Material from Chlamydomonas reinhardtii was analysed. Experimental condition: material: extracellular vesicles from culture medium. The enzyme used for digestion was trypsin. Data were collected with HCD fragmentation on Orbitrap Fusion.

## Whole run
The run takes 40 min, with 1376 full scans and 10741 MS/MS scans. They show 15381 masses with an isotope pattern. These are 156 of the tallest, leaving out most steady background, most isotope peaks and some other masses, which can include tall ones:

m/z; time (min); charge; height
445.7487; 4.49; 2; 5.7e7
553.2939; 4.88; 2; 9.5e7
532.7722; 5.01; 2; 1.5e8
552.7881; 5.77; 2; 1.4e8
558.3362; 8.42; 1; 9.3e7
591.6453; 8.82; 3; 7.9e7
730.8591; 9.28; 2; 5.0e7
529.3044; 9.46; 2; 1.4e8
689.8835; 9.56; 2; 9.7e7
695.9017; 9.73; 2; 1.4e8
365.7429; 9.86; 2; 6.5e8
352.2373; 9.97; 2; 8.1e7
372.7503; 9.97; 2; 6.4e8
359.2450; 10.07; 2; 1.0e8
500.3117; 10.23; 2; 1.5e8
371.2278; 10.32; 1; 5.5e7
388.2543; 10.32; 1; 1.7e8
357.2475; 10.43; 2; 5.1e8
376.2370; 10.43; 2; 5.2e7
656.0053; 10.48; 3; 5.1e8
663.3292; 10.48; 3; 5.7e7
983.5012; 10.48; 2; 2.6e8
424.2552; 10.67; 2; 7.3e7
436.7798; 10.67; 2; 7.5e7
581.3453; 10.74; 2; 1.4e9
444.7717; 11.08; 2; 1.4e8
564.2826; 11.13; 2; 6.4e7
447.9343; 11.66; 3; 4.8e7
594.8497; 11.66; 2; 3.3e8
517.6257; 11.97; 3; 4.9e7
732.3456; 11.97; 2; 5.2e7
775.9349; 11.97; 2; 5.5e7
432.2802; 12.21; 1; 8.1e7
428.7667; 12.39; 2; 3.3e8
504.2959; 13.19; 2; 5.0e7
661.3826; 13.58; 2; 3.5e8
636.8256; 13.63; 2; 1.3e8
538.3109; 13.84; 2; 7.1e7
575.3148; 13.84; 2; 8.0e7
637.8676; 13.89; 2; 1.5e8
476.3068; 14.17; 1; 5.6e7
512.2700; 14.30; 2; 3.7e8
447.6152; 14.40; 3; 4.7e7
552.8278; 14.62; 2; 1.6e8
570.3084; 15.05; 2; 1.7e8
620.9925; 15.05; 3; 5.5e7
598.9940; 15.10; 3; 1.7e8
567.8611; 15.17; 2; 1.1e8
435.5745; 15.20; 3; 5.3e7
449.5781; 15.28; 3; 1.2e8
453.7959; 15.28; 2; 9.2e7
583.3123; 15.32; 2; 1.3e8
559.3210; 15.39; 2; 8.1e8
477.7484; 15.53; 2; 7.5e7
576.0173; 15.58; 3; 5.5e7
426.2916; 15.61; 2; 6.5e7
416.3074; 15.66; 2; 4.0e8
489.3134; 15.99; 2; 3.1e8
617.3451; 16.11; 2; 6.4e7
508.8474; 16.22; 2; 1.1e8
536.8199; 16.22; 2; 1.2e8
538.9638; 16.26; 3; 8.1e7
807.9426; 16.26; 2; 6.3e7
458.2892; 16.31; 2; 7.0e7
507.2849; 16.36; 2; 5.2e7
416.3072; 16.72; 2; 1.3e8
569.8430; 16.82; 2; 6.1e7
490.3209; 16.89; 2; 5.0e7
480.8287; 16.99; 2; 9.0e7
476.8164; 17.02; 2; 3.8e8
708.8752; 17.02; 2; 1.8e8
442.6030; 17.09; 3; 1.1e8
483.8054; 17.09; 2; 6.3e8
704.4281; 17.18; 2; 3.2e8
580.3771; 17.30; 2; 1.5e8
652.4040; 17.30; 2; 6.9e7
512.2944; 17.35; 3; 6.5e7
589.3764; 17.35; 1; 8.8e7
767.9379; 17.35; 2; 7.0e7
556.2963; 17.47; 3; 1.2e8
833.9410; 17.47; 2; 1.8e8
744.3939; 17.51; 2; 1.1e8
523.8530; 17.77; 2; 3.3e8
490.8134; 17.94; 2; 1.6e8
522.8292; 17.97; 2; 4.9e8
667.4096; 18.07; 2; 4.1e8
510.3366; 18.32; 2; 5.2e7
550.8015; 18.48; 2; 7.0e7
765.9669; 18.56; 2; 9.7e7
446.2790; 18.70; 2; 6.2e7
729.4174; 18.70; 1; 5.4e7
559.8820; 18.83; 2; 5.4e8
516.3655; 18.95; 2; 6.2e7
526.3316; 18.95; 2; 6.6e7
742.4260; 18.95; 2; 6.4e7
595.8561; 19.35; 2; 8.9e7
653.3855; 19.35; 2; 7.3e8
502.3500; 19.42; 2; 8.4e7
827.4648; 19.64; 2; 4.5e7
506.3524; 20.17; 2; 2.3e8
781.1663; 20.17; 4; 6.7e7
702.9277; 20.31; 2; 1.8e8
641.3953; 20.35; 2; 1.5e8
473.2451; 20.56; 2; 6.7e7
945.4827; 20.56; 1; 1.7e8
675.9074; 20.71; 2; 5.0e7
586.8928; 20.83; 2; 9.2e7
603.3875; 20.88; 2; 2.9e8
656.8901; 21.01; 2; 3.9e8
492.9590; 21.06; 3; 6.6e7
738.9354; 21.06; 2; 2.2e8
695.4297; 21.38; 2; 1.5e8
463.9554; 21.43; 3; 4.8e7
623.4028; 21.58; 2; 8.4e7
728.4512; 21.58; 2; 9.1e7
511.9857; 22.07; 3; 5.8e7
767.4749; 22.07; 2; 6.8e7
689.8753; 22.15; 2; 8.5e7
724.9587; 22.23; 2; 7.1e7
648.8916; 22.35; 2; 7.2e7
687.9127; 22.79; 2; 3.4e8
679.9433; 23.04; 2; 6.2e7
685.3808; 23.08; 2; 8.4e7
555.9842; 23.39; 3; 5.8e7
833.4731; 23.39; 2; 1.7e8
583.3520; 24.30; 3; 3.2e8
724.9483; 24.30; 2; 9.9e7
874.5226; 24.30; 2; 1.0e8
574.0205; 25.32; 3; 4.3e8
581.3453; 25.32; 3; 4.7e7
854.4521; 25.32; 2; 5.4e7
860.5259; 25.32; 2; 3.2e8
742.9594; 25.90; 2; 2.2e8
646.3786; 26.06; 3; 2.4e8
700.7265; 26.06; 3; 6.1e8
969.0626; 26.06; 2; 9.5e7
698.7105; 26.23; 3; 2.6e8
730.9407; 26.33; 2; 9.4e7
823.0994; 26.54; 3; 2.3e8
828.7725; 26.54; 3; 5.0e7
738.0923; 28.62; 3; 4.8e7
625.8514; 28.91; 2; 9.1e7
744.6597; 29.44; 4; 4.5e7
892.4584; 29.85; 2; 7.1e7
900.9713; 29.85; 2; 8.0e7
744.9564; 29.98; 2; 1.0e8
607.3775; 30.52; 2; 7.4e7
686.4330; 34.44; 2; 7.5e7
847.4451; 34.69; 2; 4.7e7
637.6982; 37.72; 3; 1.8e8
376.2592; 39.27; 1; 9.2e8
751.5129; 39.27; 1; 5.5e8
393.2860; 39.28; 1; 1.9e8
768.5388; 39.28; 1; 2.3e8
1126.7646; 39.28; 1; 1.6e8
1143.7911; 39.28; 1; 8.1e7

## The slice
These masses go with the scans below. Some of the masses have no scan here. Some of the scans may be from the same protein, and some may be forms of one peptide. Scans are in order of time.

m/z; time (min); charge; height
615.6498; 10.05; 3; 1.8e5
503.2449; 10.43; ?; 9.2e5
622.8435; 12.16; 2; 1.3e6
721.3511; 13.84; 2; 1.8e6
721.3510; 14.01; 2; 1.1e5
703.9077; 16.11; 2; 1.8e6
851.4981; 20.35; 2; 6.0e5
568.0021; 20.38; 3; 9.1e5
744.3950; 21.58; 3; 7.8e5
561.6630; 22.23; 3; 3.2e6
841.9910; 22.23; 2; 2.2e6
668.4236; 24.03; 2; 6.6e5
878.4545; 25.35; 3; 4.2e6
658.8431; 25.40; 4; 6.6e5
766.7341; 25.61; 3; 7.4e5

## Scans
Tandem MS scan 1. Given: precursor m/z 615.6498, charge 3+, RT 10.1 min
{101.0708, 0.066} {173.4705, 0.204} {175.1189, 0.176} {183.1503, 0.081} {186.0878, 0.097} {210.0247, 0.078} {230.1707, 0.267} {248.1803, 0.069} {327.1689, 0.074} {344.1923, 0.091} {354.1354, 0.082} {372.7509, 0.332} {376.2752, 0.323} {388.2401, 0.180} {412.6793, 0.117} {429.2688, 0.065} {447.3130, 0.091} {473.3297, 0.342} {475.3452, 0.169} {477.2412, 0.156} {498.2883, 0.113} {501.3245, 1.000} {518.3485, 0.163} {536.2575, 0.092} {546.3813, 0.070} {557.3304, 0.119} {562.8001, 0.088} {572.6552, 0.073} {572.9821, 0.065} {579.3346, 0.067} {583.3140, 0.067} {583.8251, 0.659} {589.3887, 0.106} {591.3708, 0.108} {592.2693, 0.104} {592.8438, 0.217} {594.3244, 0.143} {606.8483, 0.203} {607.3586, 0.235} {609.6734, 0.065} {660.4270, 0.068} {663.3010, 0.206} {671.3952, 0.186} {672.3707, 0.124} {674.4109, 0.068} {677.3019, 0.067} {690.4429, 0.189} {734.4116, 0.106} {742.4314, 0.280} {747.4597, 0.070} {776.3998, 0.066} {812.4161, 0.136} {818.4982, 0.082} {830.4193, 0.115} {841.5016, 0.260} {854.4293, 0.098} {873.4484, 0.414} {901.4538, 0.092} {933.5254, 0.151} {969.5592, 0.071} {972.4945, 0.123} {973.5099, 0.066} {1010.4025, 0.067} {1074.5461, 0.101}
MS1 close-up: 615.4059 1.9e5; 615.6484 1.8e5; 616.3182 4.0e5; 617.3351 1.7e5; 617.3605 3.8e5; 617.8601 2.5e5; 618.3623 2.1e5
What it could be:
#1 (+229.16)-AAGGADGTAAPIAN(+0.98)GTSGR (confident, 99%)
Source protein: RNA cytidine acetyltransferase (CHLRE_03g192850v5, A0A2K3DYI2)
Matched peaks: 175.1189 y1; 477.2412 y5; 592.2693 y6; 663.3010 y7; 776.3998 y8; 873.4484 y9; 429.2688 b3; 557.3304 b5; 830.4193 b8; 901.4538 b9; 972.4945 b10; 812.4161 b8-H2O; 230.1707 tag ion

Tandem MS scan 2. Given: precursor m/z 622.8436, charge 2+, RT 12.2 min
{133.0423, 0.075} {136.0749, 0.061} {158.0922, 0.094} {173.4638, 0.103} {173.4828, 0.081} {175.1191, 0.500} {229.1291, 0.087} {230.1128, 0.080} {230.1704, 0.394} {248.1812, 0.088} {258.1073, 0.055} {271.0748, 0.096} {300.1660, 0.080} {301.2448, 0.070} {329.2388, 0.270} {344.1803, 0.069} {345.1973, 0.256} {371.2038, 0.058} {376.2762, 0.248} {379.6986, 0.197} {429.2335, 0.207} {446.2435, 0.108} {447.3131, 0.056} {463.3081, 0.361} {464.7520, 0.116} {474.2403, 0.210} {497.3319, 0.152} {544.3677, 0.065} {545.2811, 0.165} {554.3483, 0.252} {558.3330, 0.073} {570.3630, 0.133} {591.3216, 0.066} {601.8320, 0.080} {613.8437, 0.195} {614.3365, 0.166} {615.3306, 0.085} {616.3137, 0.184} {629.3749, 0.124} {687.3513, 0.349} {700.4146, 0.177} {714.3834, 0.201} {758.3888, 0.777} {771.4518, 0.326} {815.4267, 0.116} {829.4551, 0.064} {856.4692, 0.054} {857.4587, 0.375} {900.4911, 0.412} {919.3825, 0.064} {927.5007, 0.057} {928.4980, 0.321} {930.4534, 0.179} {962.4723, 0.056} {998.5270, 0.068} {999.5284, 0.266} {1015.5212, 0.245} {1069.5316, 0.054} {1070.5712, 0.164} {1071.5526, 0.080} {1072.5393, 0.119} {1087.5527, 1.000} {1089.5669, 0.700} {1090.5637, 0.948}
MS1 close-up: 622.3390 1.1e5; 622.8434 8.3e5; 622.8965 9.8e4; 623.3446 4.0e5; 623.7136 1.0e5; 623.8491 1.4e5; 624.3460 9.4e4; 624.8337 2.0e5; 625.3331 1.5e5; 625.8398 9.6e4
What it could be:
#1 (+229.16)-DEAAAAVAAAR (confident, 99%)
Source protein: a variant or close relative of SAP domain-containing protein (CHLRE_15g635650v5, A0A0M5MUP5)
Matched peaks: 175.1191 y1; 558.3330 y6; 629.3749 y7; 700.4146 y8; 771.4518 y9; 900.4911 y10; 345.1973 b1; 474.2403 b2; 545.2811 b3; 616.3137 b4; 687.3513 b5; 758.3888 b6; 857.4587 b7; 928.4980 b8; 999.5284 b9; 1070.5712 b10; 158.0922 y1-NH3; 229.1291 y2-NH3; 300.1660 y3-NH3; 371.2038 y4-NH3; 446.2435 a2; 613.8437 parent-H2O++; 614.3365 parent-NH3++; 230.1704 tag ion

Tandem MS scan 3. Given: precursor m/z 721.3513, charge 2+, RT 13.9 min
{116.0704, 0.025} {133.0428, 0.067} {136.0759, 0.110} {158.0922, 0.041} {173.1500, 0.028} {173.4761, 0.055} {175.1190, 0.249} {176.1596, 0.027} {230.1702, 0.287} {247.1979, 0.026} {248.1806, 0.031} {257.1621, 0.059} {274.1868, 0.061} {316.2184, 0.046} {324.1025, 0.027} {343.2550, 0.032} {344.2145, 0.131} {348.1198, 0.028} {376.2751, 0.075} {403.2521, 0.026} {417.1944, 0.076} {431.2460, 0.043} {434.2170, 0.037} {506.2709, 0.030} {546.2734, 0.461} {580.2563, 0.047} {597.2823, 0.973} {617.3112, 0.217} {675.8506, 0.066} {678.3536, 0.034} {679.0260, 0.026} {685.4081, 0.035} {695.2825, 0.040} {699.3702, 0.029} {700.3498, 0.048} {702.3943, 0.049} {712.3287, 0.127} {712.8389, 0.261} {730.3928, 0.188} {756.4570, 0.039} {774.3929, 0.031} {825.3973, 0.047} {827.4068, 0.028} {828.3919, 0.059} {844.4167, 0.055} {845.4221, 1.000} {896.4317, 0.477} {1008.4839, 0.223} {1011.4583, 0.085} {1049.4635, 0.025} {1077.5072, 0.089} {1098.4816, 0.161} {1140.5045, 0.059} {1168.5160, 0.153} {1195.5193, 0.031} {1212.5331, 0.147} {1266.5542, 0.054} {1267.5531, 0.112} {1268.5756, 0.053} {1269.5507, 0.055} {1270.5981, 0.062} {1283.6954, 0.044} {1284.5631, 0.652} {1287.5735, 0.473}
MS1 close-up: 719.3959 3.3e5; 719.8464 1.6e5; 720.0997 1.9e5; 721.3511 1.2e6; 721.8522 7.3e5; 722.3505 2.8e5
What it could be:
#1 (+229.16)-NSDAIDYC(+57.02)VR (confident, 99%)
Source protein: Pherophorin domain-containing protein (CHLRE_09g389050v5, A0A2K3DDN3)
Matched peaks: 175.1190 y1; 274.1868 y2; 434.2170 y3; 597.2823 y4; 825.3973 y6; 896.4317 y7; 1011.4583 y8; 1098.4816 y9; 344.2145 b1; 431.2460 b2; 546.2734 b3; 617.3112 b4; 730.3928 b5; 845.4221 b6; 1008.4839 b7; 1168.5160 b8; 158.0922 y1-NH3; 257.1621 y2-NH3; 417.1944 y3-NH3; 580.2563 y4-NH3; 695.2825 y5-NH3; 827.4068 b6-H2O; 828.3919 b6-NH3; 316.2184 a1; 403.2521 a2; 712.8389 parent-NH3++; 324.1025 int. YC(+57.02); 133.0428 immonium C(cam); 136.0759 immonium Y; 230.1702 tag ion

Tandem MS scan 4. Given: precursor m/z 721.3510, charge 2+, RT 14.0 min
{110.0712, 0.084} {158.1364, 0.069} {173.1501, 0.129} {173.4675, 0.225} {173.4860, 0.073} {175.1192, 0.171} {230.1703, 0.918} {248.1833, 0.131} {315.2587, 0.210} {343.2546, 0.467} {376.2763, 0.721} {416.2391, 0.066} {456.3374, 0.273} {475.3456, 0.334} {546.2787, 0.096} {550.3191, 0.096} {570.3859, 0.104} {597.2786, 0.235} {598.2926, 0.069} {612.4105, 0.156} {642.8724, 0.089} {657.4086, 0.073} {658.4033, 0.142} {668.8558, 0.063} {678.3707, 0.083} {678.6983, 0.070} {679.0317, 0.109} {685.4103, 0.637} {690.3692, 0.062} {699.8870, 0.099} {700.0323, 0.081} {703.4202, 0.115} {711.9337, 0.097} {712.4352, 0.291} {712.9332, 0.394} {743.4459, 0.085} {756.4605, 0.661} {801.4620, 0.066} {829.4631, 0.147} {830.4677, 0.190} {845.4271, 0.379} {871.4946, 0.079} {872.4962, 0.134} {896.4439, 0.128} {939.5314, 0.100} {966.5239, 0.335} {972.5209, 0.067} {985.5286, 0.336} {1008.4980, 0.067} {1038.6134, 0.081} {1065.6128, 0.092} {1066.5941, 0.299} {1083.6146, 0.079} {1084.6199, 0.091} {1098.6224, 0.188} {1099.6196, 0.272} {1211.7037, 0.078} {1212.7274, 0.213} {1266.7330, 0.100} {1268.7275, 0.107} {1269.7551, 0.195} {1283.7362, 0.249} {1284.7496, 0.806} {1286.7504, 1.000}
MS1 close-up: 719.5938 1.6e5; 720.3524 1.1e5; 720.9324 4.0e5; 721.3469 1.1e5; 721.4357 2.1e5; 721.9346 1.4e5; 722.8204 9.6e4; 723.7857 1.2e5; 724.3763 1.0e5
The same precursor as scan 3 and at about the same time. Shared peaks include scan 3's b3, b6, b7, y1, y4 and y7.
What it could be:
#1 (+229.16)-NSDAIDYC(+57.02)VR (probable, 90%)
Source protein: Pherophorin domain-containing protein (CHLRE_09g389050v5, A0A2K3DDN3)
Matched peaks: 175.1192 y1; 597.2786 y4; 896.4439 y7; 546.2787 b3; 845.4271 b6; 1008.4980 b7; 230.1703 tag ion

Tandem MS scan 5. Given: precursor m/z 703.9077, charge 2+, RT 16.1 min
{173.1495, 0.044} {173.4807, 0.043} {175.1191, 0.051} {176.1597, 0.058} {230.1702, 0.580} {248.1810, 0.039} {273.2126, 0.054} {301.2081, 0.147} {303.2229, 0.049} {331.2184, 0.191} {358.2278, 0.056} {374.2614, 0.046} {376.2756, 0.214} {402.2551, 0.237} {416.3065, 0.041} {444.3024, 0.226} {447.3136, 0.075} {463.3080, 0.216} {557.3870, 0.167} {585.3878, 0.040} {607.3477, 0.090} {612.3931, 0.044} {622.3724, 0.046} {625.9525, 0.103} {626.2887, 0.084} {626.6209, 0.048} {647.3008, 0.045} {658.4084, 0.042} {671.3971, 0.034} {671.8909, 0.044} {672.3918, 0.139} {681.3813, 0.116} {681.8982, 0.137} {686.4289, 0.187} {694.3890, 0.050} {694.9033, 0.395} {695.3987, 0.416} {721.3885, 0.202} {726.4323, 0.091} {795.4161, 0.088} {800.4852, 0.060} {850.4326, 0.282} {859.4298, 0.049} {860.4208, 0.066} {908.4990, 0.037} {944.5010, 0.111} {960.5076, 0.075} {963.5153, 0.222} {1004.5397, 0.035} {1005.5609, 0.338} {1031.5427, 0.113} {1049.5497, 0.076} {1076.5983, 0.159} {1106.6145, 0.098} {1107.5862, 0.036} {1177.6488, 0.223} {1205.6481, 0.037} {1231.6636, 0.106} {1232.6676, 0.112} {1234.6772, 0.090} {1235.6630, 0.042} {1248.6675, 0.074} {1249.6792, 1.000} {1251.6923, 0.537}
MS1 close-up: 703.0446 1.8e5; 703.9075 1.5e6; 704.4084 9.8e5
What it could be:
#1 (+229.16)-TLIENC(+57.02)AK(+229.16) (confident, 99%)
Source protein: RNA cytidine acetyltransferase (CHLRE_03g192850v5, A0A2K3DYI2)
Matched peaks: 376.2756 y1; 447.3136 y2; 607.3477 y3; 721.3885 y4; 850.4326 y5; 963.5153 y6; 1076.5983 y7; 331.2184 b1; 444.3024 b2; 557.3870 b3; 686.4289 b4; 960.5076 b6; 1031.5427 b7; 303.2229 a1; 416.3065 a2; 694.9033 parent-H2O++; 695.3987 parent-NH3++; 230.1702 tag ion

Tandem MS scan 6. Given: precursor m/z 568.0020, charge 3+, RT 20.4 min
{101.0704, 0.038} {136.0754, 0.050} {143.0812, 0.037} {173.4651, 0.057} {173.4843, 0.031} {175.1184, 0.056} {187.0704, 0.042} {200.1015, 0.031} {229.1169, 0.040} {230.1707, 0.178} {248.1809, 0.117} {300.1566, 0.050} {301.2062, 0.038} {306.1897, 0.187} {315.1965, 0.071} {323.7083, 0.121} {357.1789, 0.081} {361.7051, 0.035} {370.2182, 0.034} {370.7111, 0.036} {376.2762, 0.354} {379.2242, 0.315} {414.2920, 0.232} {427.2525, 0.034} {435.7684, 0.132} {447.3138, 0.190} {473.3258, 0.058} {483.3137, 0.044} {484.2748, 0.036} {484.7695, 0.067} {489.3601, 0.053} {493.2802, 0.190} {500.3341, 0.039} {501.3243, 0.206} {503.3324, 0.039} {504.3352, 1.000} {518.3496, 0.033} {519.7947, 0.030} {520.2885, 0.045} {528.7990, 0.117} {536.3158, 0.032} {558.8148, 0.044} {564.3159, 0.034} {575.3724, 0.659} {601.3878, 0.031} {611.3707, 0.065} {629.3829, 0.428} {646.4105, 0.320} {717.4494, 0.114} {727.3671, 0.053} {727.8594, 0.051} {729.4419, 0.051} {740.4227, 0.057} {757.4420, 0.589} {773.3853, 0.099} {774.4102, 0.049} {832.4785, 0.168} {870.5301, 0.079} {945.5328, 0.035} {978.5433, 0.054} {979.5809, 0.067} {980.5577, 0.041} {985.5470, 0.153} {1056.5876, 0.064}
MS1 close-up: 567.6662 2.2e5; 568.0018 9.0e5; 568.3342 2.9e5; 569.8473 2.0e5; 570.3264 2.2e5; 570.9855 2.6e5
What it could be:
#1 (+229.16)-AISQQLDAAAGAK(+229.16) (confident, 99%)
Source protein: Plastid lipid-associated protein/fibrillin conserved domain-containing protein (CHLRE_07g325736v5, A0A2K3DJF7)
Matched peaks: 376.2762 y1; 447.3138 y2; 504.3352 y3; 575.3724 y4; 646.4105 y5; 323.7083 y5++; 717.4494 y6; 832.4785 y7; 301.2062 b1; 414.2920 b2; 501.3243 b3; 629.3829 b4; 757.4420 b5; 870.5301 b6; 985.5470 b7; 1056.5876 b8; 315.1965 y5-NH3++; 528.7990 y9-NH3++; 483.3137 b3-H2O; 611.3707 b4-H2O; 740.4227 b5-NH3; 473.3258 a3; 601.3878 a4; 729.4419 a5; 143.0812 int. AA; 187.0704 int. DA; 200.1015 int. AAG; 229.1169 int. LD; 300.1566 int. LDA; 357.1789 int. QLD; 101.0704 immonium Q; 230.1707 tag ion

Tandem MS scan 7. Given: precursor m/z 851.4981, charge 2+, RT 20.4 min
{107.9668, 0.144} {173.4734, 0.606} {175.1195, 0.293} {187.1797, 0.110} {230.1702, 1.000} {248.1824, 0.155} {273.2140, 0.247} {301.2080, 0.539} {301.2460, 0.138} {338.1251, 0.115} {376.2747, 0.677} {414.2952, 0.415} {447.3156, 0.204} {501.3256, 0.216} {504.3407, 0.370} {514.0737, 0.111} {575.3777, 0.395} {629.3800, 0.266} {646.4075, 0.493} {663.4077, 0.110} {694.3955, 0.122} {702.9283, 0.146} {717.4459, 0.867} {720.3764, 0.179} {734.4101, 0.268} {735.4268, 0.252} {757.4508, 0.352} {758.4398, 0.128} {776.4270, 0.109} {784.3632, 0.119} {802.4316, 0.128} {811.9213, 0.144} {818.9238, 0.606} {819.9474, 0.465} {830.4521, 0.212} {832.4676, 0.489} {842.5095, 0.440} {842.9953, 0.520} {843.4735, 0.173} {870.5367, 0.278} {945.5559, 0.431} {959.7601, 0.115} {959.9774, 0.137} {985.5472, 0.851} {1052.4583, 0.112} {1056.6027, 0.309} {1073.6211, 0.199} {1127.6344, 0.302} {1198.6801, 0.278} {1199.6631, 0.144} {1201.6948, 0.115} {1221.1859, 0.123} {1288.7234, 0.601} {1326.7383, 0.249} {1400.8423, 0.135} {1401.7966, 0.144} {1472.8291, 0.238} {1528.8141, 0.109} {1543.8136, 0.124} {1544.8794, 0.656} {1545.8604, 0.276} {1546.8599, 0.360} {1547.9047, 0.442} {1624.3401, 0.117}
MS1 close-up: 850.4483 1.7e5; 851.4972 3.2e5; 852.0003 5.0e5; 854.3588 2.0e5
The same neutral mass as scan 6, at another charge and at about the same time. The peaks in common include scan 6's b8, y1, y2, y3, y4, y5, y6 and y7.
What it could be:
#1 (+229.16)-AISQQLDAAAGAK(+229.16) (confident, 99%)
Source protein: Plastid lipid-associated protein/fibrillin conserved domain-containing protein (CHLRE_07g325736v5, A0A2K3DJF7)
Matched peaks: 376.2747 y1; 447.3156 y2; 504.3407 y3; 575.3777 y4; 646.4075 y5; 717.4459 y6; 832.4676 y7; 945.5559 y8; 1073.6211 y9; 1201.6948 y10; 1288.7234 y11; 1401.7966 y12; 301.2080 b1; 414.2952 b2; 501.3256 b3; 629.3800 b4; 757.4508 b5; 870.5367 b6; 985.5472 b7; 1056.6027 b8; 1127.6344 b9; 1198.6801 b10; 1326.7383 b12; 273.2140 a1; 842.5095 parent-H2O++; 842.9953 parent-NH3++; 230.1702 tag ion

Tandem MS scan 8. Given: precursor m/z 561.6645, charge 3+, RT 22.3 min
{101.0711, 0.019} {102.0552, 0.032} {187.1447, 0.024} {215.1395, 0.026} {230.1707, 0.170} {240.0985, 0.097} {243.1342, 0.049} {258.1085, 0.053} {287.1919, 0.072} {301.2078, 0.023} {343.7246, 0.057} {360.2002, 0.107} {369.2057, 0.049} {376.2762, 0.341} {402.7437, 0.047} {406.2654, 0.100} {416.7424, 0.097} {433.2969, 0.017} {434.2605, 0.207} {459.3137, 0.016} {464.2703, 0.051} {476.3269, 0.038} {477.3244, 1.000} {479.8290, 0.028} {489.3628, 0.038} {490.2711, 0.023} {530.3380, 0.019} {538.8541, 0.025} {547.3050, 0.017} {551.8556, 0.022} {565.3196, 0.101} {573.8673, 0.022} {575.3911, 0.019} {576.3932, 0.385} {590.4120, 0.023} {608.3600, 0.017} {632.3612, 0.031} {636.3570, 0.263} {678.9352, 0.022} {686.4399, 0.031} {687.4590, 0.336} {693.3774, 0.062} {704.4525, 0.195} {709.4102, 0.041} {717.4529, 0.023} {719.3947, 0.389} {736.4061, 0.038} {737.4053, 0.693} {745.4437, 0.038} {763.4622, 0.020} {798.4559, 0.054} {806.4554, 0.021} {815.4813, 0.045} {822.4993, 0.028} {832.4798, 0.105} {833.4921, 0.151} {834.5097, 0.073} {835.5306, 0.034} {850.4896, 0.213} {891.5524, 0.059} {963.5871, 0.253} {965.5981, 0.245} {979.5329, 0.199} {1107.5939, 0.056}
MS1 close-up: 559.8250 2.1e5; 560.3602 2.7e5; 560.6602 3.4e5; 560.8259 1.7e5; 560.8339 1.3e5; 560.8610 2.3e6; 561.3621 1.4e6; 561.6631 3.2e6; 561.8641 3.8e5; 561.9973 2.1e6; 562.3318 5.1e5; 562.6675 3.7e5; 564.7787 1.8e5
What it could be:
#1 (+229.16)-AYTATIEQVTK(+229.16) (confident, 99%)
Source protein: Pherophorin domain-containing protein (CHLRE_09g389050v5, A0A2K3DDN3)
Matched peaks: 376.2762 y1; 477.3244 y2; 576.3932 y3; 704.4525 y4; 833.4921 y5; 301.2078 b1; 464.2703 b2; 565.3196 b3; 636.3570 b4; 737.4053 b5; 850.4896 b6; 979.5329 b7; 1107.5939 b8; 459.3137 y2-H2O; 686.4399 y4-H2O; 343.7246 y4-H2O++; 815.4813 y5-H2O; 547.3050 b3-H2O; 719.3947 b5-H2O; 832.4798 b6-H2O; 608.3600 a4; 709.4102 a5; 822.4993 a6; 187.1447 int. TI-CO; 215.1395 int. TI; 240.0985 int. EQ-H2O; 243.1342 int. IE; 258.1085 int. EQ; 101.0711 immonium Q; 102.0552 immonium E; 230.1707 tag ion

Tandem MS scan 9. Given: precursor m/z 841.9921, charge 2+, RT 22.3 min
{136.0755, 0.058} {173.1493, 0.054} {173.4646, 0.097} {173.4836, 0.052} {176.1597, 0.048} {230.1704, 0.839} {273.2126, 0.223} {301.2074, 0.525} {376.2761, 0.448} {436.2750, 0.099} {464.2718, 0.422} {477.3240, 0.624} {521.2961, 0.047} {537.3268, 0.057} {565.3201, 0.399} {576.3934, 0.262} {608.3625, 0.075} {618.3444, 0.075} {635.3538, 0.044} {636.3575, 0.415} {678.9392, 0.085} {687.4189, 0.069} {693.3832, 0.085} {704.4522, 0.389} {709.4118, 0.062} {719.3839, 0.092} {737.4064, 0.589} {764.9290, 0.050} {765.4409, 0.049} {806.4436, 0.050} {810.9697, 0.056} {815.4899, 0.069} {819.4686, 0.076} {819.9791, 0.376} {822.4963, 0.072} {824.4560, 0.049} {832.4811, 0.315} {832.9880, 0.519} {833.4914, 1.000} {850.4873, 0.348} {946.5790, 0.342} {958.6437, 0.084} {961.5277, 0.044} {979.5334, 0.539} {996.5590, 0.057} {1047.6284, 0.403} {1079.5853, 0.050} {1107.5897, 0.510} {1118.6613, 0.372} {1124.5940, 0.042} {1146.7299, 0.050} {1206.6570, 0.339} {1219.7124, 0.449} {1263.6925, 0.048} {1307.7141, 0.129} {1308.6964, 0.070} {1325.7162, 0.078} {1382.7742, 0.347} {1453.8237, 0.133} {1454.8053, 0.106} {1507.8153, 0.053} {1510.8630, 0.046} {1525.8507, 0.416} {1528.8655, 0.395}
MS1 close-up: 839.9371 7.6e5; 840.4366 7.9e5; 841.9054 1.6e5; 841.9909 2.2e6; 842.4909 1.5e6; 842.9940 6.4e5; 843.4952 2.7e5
Same neutral mass as scan 8, in a different charge state and at about the same time. The peaks in common include that scan's b6, b7, b8, y1, y2, y3, y4 and y5.
What it could be:
#1 (+229.16)-AYTATIEQVTK(+229.16) (confident, 99%)
Source protein: Pherophorin domain-containing protein (CHLRE_09g389050v5, A0A2K3DDN3)
Matched peaks: 376.2761 y1; 477.3240 y2; 576.3934 y3; 704.4522 y4; 833.4914 y5; 946.5790 y6; 1047.6284 y7; 1118.6613 y8; 1219.7124 y9; 1382.7742 y10; 301.2074 b1; 464.2718 b2; 565.3201 b3; 636.3575 b4; 737.4064 b5; 850.4873 b6; 979.5334 b7; 1107.5897 b8; 1206.6570 b9; 1307.7141 b10; 687.4189 y4-NH3; 815.4899 y5-H2O; 618.3444 b4-H2O; 832.4811 b6-H2O; 961.5277 b7-H2O; 273.2126 a1; 436.2750 a2; 537.3268 a3; 608.3625 a4; 709.4118 a5; 822.4963 a6; 832.9880 parent-H2O++; 136.0755 immonium Y; 230.1704 tag ion

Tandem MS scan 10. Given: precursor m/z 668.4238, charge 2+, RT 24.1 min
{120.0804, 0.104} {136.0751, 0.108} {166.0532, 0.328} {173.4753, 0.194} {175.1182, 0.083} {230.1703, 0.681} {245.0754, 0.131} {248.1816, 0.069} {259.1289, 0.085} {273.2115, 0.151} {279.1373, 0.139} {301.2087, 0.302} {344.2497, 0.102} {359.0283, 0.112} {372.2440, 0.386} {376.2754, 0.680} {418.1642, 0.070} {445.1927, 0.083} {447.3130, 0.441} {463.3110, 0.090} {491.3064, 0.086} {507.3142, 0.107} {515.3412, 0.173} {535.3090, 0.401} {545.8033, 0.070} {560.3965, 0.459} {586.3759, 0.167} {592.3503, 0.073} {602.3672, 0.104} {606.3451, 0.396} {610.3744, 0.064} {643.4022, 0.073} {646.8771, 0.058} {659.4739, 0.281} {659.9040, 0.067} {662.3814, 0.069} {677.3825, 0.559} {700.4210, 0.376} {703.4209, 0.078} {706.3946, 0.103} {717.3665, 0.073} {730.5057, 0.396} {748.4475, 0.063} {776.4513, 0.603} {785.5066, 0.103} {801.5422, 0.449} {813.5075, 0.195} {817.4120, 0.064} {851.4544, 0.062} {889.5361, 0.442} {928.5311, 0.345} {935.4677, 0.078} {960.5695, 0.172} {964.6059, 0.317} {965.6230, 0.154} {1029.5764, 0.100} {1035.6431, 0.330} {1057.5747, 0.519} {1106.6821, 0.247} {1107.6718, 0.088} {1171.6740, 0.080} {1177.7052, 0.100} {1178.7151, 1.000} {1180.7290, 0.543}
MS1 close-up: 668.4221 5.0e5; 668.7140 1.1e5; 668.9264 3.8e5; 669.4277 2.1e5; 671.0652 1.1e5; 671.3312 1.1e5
What it could be:
#1 (+229.16)-AAYAAVLAK(+229.16) (confident, 99%)
Source protein: SAP domain-containing protein (CHLRE_15g635650v5, A0A0M5MUP5)
Matched peaks: 376.2754 y1; 447.3130 y2; 560.3965 y3; 659.4739 y4; 730.5057 y5; 801.5422 y6; 964.6059 y7; 1035.6431 y8; 301.2087 b1; 372.2440 b2; 535.3090 b3; 606.3451 b4; 677.3825 b5; 776.4513 b6; 889.5361 b7; 960.5695 b8; 273.2115 a1; 344.2497 a2; 507.3142 a3; 659.9040 parent-NH3++; 136.0751 immonium Y; 230.1703 tag ion

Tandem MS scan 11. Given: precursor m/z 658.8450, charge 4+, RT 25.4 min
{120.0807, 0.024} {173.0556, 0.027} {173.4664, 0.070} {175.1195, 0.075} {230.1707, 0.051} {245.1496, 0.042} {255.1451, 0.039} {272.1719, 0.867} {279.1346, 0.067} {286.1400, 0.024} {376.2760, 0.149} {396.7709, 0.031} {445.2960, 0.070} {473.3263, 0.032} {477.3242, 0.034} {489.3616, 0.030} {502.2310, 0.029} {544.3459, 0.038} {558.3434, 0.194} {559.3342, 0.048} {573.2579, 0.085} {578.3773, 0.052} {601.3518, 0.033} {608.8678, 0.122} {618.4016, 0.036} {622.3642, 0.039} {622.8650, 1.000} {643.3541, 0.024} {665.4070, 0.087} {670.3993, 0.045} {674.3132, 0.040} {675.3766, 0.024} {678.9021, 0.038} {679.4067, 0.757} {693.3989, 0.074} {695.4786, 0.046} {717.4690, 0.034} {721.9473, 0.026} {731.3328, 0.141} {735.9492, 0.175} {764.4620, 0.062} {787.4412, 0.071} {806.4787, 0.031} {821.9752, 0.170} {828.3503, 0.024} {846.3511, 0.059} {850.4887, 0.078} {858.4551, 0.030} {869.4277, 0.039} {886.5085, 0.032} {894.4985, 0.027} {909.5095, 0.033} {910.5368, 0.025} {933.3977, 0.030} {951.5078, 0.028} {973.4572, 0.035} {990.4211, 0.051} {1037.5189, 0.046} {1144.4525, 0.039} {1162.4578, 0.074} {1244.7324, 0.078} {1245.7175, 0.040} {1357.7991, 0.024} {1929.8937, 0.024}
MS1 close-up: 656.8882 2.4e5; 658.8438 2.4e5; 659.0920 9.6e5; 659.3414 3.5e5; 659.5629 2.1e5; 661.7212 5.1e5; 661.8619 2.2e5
What it could be:
#1 (+229.16)-VRPLPPPEELLGDGSDGTADDPR (probable, 90%)
Source protein: SAP domain-containing protein (CHLRE_15g635650v5, A0A0M5MUP5)
Matched peaks: 175.1195 y1; 272.1719 y2; 502.2310 y4; 573.2579 y5; 674.3132 y6; 731.3328 y7; 846.3511 y8; 933.3977 y9; 990.4211 y10; 1162.4578 y12; 695.4786 b4; 396.7709 b5++; 445.2960 b6++; 558.3434 b8++; 1244.7324 b9; 622.8650 b9++; 1357.7991 b10; 679.4067 b10++; 735.9492 b11++; 764.4620 b12++; 821.9752 b13++; 850.4887 b14++; 951.5078 b16++; 255.1451 y2-NH3; 828.3503 y8-H2O; 1144.4525 y12-H2O; 670.3993 b10-H2O++; 173.0556 int. GD; 286.1400 int. LGD; 230.1707 tag ion

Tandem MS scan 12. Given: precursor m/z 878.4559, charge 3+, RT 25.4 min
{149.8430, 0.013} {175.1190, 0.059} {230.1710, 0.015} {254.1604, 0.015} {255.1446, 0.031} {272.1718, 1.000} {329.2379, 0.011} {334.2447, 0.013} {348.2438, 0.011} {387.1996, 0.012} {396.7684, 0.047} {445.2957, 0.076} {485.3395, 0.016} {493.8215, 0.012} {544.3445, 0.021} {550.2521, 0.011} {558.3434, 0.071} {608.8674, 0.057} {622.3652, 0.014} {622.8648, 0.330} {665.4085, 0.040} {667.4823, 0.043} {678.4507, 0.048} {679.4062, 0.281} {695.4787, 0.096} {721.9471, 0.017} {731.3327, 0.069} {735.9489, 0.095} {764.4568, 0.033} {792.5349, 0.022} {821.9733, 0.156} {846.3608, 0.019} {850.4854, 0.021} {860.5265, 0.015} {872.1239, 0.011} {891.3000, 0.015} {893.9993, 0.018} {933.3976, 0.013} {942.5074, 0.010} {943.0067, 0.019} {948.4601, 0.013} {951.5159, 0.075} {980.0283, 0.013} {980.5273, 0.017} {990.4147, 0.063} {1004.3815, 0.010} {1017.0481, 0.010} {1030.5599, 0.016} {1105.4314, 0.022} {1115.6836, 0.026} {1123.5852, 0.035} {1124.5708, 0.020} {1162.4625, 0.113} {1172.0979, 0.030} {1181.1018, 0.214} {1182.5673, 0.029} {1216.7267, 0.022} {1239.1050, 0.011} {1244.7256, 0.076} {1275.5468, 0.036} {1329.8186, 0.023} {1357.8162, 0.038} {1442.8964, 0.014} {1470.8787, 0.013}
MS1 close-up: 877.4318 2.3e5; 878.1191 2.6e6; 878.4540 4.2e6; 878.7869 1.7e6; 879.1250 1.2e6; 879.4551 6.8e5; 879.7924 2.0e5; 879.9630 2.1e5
What it could be:
#1 (+229.16)-VRPLPPPEELLGDGSDGTADDPR via the M+1 peak (confident, 99%)
Source protein: SAP domain-containing protein (CHLRE_15g635650v5, A0A0M5MUP5)
Matched peaks: 175.1190 y1; 272.1718 y2; 387.1996 y3; 731.3327 y7; 846.3608 y8; 933.3976 y9; 990.4147 y10; 1105.4314 y11; 1162.4625 y12; 1275.5468 y13; 329.2379 b1; 485.3395 b2; 695.4787 b4; 348.2438 b4++; 792.5349 b5; 396.7684 b5++; 445.2957 b6++; 493.8215 b7++; 1115.6836 b8; 558.3434 b8++; 1244.7256 b9; 622.8648 b9++; 1357.8162 b10; 679.4062 b10++; 1470.8787 b11; 735.9489 b11++; 764.4568 b12++; 821.9733 b13++; 850.4854 b14++; 893.9993 b15++; 951.5159 b16++; 980.0283 b17++; 1030.5599 b18++; 1123.5852 b20++; 1181.1018 b21++; 254.1604 y2-H2O; 255.1446 y2-NH3; 678.4507 b4-NH3; 942.5074 b16-H2O++; 943.0067 b16-NH3++; 1172.0979 b21-H2O++; 667.4823 a4; 1216.7267 a9; 1329.8186 a10; 1442.8964 a11; 872.1239 parent-H2O+++; 550.2521 int. PPPEE; 230.1710 tag ion; 980.5273 b17++ M+1

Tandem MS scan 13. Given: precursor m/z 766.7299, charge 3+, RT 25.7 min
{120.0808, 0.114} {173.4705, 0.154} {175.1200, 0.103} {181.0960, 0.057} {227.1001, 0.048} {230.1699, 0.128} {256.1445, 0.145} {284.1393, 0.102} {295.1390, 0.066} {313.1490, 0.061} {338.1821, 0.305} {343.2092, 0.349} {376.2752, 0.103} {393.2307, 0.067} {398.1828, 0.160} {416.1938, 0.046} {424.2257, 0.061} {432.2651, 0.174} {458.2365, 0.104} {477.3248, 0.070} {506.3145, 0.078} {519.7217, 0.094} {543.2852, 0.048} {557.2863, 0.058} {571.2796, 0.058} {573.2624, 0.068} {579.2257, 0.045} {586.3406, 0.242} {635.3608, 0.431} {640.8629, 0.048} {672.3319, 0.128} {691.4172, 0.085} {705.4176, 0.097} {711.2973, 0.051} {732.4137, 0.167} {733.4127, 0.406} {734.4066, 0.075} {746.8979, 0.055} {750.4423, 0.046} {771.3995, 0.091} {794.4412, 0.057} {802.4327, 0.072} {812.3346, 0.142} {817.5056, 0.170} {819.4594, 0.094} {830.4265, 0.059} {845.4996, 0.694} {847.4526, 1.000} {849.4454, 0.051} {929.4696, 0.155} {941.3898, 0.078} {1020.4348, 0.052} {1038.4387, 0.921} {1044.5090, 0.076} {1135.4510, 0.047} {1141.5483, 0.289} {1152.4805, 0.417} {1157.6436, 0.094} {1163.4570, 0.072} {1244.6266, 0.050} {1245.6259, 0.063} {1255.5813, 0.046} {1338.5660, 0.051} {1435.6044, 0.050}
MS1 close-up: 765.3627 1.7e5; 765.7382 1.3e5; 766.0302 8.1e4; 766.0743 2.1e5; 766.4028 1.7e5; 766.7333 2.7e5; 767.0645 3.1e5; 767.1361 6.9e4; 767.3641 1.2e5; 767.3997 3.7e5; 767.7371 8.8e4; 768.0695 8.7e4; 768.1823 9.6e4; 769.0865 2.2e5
What it could be:
#1 (+229.16)-YIEPLPTNPDGTVVDDPAR (confident, 99%)
Source protein: RNA cytidine acetyltransferase (CHLRE_03g192850v5, A0A2K3DYI2)
Matched peaks: 175.1200 y1; 343.2092 y3; 458.2365 y4; 573.2624 y5; 672.3319 y6; 771.3995 y7; 929.4696 y9; 1141.5483 y11; 571.2796 y11++; 1255.5813 y12; 393.2307 b1; 506.3145 b2; 635.3608 b3; 732.4137 b4; 845.4996 b5; 1157.6436 b8; 817.5056 a5; 295.1390 int. PTN-H2O; 313.1490 int. PTN; 230.1699 tag ion

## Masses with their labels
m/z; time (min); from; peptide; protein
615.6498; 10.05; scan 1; (+229.16)-AAGGADGTAAPIAN(+0.98)GTSGR; RNA cytidine acetyltransferase (A0A2K3DYI2)
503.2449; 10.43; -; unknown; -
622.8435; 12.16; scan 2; (+229.16)-DEAAAAVAAAR; a variant or close relative of SAP domain-containing protein (A0A0M5MUP5)
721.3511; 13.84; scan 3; (+229.16)-NSDAIDYC(+57.02)VR; Pherophorin domain-containing protein (A0A2K3DDN3)
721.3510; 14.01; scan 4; (+229.16)-NSDAIDYC(+57.02)VR; Pherophorin domain-containing protein (A0A2K3DDN3)
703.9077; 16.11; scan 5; (+229.16)-TLIENC(+57.02)AK(+229.16); RNA cytidine acetyltransferase (A0A2K3DYI2)
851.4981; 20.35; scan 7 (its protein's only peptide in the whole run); (+229.16)-AISQQLDAAAGAK(+229.16); Plastid lipid-associated protein/fibrillin conserved domain-containing protein (A0A2K3DJF7) (rests on one peptide)
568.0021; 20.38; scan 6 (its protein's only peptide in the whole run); (+229.16)-AISQQLDAAAGAK(+229.16); Plastid lipid-associated protein/fibrillin conserved domain-containing protein (A0A2K3DJF7) (rests on one peptide)
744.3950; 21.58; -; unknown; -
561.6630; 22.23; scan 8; (+229.16)-AYTATIEQVTK(+229.16); Pherophorin domain-containing protein (A0A2K3DDN3)
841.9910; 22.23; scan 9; (+229.16)-AYTATIEQVTK(+229.16); Pherophorin domain-containing protein (A0A2K3DDN3)
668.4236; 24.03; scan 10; (+229.16)-AAYAAVLAK(+229.16); SAP domain-containing protein (A0A0M5MUP5)
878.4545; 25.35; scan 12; (+229.16)-VRPLPPPEELLGDGSDGTADDPR via the M+1 peak; SAP domain-containing protein (A0A0M5MUP5)
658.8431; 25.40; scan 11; (+229.16)-VRPLPPPEELLGDGSDGTADDPR; SAP domain-containing protein (A0A0M5MUP5)
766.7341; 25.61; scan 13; (+229.16)-YIEPLPTNPDGTVVDDPAR; RNA cytidine acetyltransferase (A0A2K3DYI2)

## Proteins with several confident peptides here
- Scans 1, 5 and 13: 3 peptides of RNA cytidine acetyltransferase (CHLRE_03g192850v5, A0A2K3DYI2). These scans cover residues 11-18, 214-232 and 452-470 of its 1093 residues.
- Scans 2, 10, 11 and 12: 3 peptides of SAP domain-containing protein (CHLRE_15g635650v5, A0A0M5MUP5) or of its close relatives.
- Scans 3, 4, 8 and 9: 2 peptides of Pherophorin domain-containing protein (CHLRE_09g389050v5, A0A2K3DDN3). These scans cover residues 612-621 and 1614-1624 of its 2086 residues.